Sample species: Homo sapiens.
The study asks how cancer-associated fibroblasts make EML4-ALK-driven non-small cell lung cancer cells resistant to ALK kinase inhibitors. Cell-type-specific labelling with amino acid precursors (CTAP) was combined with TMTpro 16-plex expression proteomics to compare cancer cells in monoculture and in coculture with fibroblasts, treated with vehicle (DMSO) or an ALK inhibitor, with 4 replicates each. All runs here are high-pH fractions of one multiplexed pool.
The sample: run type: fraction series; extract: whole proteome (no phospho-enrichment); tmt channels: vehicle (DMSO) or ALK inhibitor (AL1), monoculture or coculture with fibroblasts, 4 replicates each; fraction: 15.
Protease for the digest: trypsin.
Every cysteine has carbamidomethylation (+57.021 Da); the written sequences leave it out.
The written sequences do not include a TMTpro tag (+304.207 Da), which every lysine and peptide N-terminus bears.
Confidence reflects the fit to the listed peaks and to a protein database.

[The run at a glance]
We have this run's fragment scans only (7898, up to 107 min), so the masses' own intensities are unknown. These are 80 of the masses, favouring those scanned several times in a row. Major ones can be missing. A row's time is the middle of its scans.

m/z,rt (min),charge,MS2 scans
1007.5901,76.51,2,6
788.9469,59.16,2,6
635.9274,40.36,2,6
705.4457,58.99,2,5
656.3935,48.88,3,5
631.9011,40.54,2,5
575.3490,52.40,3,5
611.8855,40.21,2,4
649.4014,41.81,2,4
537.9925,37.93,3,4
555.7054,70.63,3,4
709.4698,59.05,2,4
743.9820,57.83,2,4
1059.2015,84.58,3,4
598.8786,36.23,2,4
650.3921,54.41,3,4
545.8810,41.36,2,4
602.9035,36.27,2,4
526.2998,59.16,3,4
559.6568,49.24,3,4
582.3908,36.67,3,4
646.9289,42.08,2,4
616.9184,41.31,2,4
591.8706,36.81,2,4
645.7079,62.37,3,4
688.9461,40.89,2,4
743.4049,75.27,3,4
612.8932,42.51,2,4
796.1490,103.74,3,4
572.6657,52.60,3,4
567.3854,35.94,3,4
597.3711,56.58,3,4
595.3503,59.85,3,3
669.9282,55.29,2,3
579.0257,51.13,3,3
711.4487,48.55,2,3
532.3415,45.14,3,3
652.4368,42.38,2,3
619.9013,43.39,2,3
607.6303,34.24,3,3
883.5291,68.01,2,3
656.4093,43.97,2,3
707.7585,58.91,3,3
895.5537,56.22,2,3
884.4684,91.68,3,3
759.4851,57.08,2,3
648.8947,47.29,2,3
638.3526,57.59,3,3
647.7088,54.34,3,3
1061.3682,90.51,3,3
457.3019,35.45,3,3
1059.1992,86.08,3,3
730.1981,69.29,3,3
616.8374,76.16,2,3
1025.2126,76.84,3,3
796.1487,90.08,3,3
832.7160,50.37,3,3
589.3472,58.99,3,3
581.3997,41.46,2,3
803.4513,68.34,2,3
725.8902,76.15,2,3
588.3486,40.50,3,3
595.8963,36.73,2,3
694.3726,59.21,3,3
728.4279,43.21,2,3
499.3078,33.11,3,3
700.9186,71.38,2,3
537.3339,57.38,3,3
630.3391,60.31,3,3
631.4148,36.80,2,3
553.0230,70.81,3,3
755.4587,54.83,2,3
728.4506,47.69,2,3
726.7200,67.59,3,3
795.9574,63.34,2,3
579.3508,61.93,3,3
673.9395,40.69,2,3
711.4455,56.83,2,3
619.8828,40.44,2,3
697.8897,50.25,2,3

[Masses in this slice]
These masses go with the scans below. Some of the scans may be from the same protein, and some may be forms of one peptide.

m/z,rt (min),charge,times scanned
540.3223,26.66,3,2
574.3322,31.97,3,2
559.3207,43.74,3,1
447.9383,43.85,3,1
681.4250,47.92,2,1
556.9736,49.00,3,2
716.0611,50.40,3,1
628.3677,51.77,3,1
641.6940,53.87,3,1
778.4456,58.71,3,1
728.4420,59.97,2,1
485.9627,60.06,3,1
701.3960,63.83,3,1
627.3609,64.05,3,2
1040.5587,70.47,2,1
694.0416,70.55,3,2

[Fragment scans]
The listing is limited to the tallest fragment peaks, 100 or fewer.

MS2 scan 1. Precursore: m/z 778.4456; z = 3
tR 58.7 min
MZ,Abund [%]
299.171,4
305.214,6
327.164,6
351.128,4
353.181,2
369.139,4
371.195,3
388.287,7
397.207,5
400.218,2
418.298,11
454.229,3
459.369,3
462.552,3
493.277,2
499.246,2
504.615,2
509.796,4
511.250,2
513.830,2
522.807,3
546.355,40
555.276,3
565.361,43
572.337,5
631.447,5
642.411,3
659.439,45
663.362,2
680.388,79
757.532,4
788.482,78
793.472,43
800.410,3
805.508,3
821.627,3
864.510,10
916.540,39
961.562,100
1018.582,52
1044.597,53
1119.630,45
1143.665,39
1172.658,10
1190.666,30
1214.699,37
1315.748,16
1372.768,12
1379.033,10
First choice: LQLEQQVATGPALDNK (confidence 99%)
Peak labels: {"y2 +NK": 565.361, "y3 +D": 680.388, "y4 +L": 793.472, "y5 +A": 864.510, "y6 +P": 961.562, "y7 +G": 1018.582, "y7^2": 509.796, "y8 +T": 1119.630, "y9 +A": 1190.666, "b1 +L": 418.298, "b2 +Q": 546.355, "b3 +L": 659.439, "b4 +E": 788.482, "b5 +Q": 916.540, "b6 +Q": 1044.597, "b7 +V": 1143.665, "b8 +A": 1214.699, "b9 +T": 1315.748, "b10 +G": 1372.768, "y3-17": 663.362, "y9-18": 1172.658, "b3-17": 642.411, "a3": 631.447, "int QVA": 299.171, "int ATGP": 327.164, "int PALD": 397.207, "int QVAT": 400.218, "int QLEQ": 499.246, "int PALDN": 511.250, "cleaved tag": 305.214}

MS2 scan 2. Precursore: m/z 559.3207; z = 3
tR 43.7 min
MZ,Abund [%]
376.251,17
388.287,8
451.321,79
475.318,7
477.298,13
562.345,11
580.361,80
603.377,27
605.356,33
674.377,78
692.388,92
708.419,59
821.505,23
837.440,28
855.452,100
First choice: ATQSYLQEK (confidence 99%)
Peak labels: {"y1 +K": 451.321, "y2 +E": 580.361, "y3 +Q": 708.419, "y4 +L": 821.505, "b1 +A": 376.251, "b2 +T": 477.298, "b3 +Q": 605.356, "b4 +S": 692.388, "b5 +Y": 855.452, "y2-18": 562.345, "b4-18": 674.377, "b5-18": 837.440}

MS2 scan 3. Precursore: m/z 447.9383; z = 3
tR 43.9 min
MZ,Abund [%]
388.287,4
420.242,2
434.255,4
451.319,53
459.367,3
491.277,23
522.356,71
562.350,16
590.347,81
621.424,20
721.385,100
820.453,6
First choice: EGVMVAK (confidence 99%)
Peak labels: {"y1 +K": 451.319, "y2 +A": 522.356, "y3 +V": 621.424, "b1 +E": 434.255, "b2 +G": 491.277, "b3 +V": 590.347, "b4 +M": 721.385, "b5 +V": 820.453, "a3": 562.350}

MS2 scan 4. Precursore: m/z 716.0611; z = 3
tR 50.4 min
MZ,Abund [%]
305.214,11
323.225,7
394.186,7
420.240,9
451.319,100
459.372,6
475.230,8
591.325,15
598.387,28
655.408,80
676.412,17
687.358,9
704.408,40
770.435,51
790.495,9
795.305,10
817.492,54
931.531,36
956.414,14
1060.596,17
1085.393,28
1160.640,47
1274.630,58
First choice: not identified

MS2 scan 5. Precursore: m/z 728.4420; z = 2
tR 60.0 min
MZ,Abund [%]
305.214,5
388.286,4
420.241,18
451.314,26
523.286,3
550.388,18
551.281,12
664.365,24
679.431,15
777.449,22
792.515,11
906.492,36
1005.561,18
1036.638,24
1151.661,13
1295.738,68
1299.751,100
First choice: DMLLEVK (confidence 99%)
Peak labels: {"y2 +VK": 550.388, "y3 +E": 679.431, "y4 +L": 792.515, "y6 +ML": 1036.638, "b1 +D": 420.241, "b2 +M": 551.281, "b3 +L": 664.365, "b4 +L": 777.449, "b5 +E": 906.492, "b6 +V": 1005.561, "a2": 523.286, "cleaved tag": 305.214}

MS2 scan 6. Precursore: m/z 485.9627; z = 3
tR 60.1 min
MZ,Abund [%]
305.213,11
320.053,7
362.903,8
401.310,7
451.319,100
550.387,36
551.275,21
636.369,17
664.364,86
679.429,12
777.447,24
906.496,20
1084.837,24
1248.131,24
Same neutral mass as scan 5, in a different charge state and at about the same time. The peaks in common include scan 5's b3, b4, b5, y2 and y3.
First choice: DMLLEVK (confidence 99%)
Peak labels: {"y1 +K": 451.319, "y2 +V": 550.387, "y3 +E": 679.429, "b3 +DML": 664.364, "b4 +L": 777.447, "b5 +E": 906.496, "a3": 636.369, "cleaved tag": 305.213}

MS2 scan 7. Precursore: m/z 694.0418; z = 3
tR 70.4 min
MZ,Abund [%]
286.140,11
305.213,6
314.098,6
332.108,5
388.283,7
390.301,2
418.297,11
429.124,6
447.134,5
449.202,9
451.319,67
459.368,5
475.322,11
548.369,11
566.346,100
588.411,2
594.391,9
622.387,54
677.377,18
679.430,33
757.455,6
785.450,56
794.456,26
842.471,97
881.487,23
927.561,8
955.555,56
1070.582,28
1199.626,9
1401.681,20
First choice: LGFYGLDESDLDK (confidence 99%)
Peak labels: {"y1 +K": 451.319, "y2 +D": 566.346, "y3 +L": 679.430, "y4 +D": 794.456, "y5 +S": 881.487, "b1 +L": 418.297, "b2 +G": 475.322, "b3 +F": 622.387, "b4 +Y": 785.450, "b5 +G": 842.471, "b6 +L": 955.555, "b7 +D": 1070.582, "b8 +E": 1199.626, "b10 +SD": 1401.681, "a1": 390.301, "a3": 594.391, "a4": 757.455, "a6": 927.561, "int GLD": 286.140, "int DES-18": 314.098, "int DES": 332.108, "int DESD": 447.134, "int YGLD": 449.202, "cleaved tag": 305.213}

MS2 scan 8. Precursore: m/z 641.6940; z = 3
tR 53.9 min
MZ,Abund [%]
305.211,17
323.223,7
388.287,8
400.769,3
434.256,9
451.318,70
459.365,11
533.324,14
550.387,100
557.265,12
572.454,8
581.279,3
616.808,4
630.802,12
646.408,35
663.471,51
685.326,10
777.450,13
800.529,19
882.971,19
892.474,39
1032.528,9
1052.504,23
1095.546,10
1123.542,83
First choice: EVLMDCAHLVK (confidence 99%)
Peak labels: {"y1 +K": 451.318, "y2 +V": 550.387, "y3 +L": 663.471, "y4 +H": 800.529, "y4^2": 400.769, "b1 +E": 434.256, "b2 +V": 533.324, "b3 +L": 646.408, "b4 +M": 777.450, "b5 +D": 892.474, "b6 +C": 1052.504, "b7 +A": 1123.542, "b8^2 +H": 630.802, "a7": 1095.546, "cleaved tag": 305.211}

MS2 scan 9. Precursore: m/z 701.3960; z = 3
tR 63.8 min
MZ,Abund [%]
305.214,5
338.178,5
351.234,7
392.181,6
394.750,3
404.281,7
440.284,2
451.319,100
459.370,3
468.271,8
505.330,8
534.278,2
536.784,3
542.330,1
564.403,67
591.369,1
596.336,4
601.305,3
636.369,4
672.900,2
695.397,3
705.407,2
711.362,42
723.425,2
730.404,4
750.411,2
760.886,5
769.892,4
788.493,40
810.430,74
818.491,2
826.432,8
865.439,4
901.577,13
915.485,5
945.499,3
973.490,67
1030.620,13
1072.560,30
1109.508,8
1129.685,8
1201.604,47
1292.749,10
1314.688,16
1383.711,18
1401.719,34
First choice: YQDVYVELSHIK (confidence 99%)
Peak labels: {"y1 +K": 451.319, "y2 +I": 564.403, "y3^2 +H": 351.234, "y4 +S": 788.493, "y4^2": 394.750, "y5 +L": 901.577, "y6 +E": 1030.620, "y7 +V": 1129.685, "y8 +Y": 1292.749, "b2 +YQ": 596.336, "b3 +D": 711.362, "b4 +V": 810.430, "b5 +Y": 973.490, "b6 +V": 1072.560, "b7 +E": 1201.604, "b8 +L": 1314.688, "b9 +S": 1401.719, "b10^2 +H": 769.892, "b11^2 +I": 826.432, "b9-18": 1383.711, "b10-18^2": 760.886, "a1": 440.284, "a5": 945.499, "precursor-18^3": 695.397, "int YVE": 392.181, "cleaved tag": 305.214}

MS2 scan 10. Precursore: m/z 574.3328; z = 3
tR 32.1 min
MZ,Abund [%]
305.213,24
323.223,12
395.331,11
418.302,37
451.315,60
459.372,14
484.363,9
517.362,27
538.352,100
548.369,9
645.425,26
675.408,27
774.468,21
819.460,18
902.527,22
First choice: LVQEQGSHSK (confidence 99%)
Peak labels: {"y1 +K": 451.315, "y2 +S": 538.352, "y3 +H": 675.408, "y5 +GS": 819.460, "b1 +L": 418.302, "b2 +V": 517.362, "b3 +Q": 645.425, "b4 +E": 774.468, "b5 +Q": 902.527, "cleaved tag": 305.213}

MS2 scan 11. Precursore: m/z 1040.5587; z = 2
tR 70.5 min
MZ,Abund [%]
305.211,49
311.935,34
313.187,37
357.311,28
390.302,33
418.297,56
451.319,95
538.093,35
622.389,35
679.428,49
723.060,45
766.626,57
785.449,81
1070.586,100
The same neutral mass as scan 7, at another charge and at about the same time. The peaks in common include scan 7's b1, b3, b4, b7, y1 and y3.
First choice: LGFYGLDESDLDK (confidence 99%)
Peak labels: {"y1 +K": 451.319, "y3 +LD": 679.428, "b1 +L": 418.297, "b3 +GF": 622.389, "b4 +Y": 785.449, "b7 +GLD": 1070.586, "a1": 390.302}

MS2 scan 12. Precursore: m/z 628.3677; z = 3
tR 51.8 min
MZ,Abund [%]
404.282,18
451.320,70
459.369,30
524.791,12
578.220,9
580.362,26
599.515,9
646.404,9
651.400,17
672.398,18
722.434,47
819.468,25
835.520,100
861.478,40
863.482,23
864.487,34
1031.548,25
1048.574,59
First choice: VERFPDLAAEK (confidence 99%)
Peak labels: {"y1 +K": 451.320, "y2 +E": 580.362, "y3 +A": 651.400, "y4 +A": 722.434, "y5 +L": 835.520, "b1 +V": 404.282, "b6": 1048.574, "b6^2": 524.791, "b3-17": 672.398, "b4-17": 819.468, "b6-17": 1031.548}

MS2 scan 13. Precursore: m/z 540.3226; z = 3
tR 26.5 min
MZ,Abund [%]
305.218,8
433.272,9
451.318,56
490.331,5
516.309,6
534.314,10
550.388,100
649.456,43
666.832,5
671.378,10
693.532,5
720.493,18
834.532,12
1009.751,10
First choice: QTHNNAVVK (confidence 99%)
Peak labels: {"y1 +K": 451.318, "y2 +V": 550.388, "y3 +V": 649.456, "y4 +A": 720.493, "y5 +N": 834.532, "b1 +Q": 433.272, "b2 +T": 534.314, "b3 +H": 671.378, "b2-18": 516.309}

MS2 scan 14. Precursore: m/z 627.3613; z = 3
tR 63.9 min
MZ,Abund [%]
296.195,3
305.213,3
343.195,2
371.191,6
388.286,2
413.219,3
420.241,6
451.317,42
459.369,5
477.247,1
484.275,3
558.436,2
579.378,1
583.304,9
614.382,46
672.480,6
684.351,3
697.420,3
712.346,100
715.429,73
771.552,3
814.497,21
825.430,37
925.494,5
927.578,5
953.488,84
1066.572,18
First choice: DYELQLVTYK (confidence 99%)
Peak labels: {"y1 +K": 451.317, "y2 +Y": 614.382, "y3 +T": 715.429, "y4 +V": 814.497, "y5 +L": 927.578, "b1 +D": 420.241, "b2 +Y": 583.304, "b3 +E": 712.346, "b4 +L": 825.430, "b5 +Q": 953.488, "b6 +L": 1066.572, "y3-18": 697.420, "a3": 684.351, "a5": 925.494, "int ELQ": 371.191, "int ELQL": 484.275, "cleaved tag": 305.213}

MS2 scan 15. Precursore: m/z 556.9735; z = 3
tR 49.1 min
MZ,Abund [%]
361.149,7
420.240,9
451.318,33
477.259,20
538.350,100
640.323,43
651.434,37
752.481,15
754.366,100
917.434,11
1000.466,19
First choice: DGYNYTLSK (confidence 99%)
Peak labels: {"y1 +K": 451.318, "y2 +S": 538.350, "y3 +L": 651.434, "y4 +T": 752.481, "b1 +D": 420.240, "b2 +G": 477.259, "b3 +Y": 640.323, "b4 +N": 754.366, "b5 +Y": 917.434, "b6-18": 1000.466}

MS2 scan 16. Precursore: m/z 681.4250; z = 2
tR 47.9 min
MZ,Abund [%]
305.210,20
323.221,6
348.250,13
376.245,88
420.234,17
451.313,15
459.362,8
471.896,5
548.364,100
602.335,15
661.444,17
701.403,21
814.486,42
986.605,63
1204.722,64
First choice: ATSHLPK (confidence 98%)
Peak labels: {"y1 +K": 451.313, "y2 +P": 548.364, "y3 +L": 661.444, "b1 +A": 376.245, "a1": 348.250, "cleaved tag": 305.210}

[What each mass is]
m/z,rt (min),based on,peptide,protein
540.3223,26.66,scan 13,QTHNNAVVK,HK1
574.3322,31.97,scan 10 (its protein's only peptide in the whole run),LVQEQGSHSK,MYH10 (rests on one peptide)
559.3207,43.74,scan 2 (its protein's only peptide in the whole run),ATQSYLQEK,YLPM1 (rests on one peptide)
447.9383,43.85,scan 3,EGVMVAK,PLEC (or a close relative)
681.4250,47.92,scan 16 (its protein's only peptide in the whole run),ATSHLPK,USP53 (rests on one peptide)
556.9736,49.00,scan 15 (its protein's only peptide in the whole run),DGYNYTLSK,S100A11 (rests on one peptide)
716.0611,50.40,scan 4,unknown,-
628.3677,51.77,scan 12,VERFPDLAAEK,CCDC25
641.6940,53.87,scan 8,EVLMDCAHLVK,CCDC25
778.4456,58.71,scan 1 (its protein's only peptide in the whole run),LQLEQQVATGPALDNK,PLXNB2 (rests on one peptide)
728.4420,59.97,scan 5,DMLLEVK,HK1
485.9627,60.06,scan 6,DMLLEVK,HK1
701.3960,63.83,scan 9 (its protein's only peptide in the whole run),YQDVYVELSHIK,TRIOBP (rests on one peptide)
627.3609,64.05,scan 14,DYELQLVTYK,PLEC
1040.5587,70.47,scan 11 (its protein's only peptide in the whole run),LGFYGLDESDLDK,OGDH (rests on one peptide)
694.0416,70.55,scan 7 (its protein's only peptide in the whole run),LGFYGLDESDLDK,OGDH (rests on one peptide)

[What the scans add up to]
- Scans 3 and 14: 2 peptides of Plectin (PLEC, Q15149). These scans cover residues 22-28 and 1418-1427 of its 4684 residues. 1 of the peptides could also come from a close relative.
- Scans 5, 6 and 13: 2 peptides of Hexokinase-1 (HK1, P19367). These scans cover residues 482-488 and 502-510 of its 917 residues.
- Scans 8 and 12: 2 peptides of Coiled-coil domain-containing protein 25 (CCDC25, Q86WR0). These scans cover residues 66-76 and 138-148 of its 208 residues.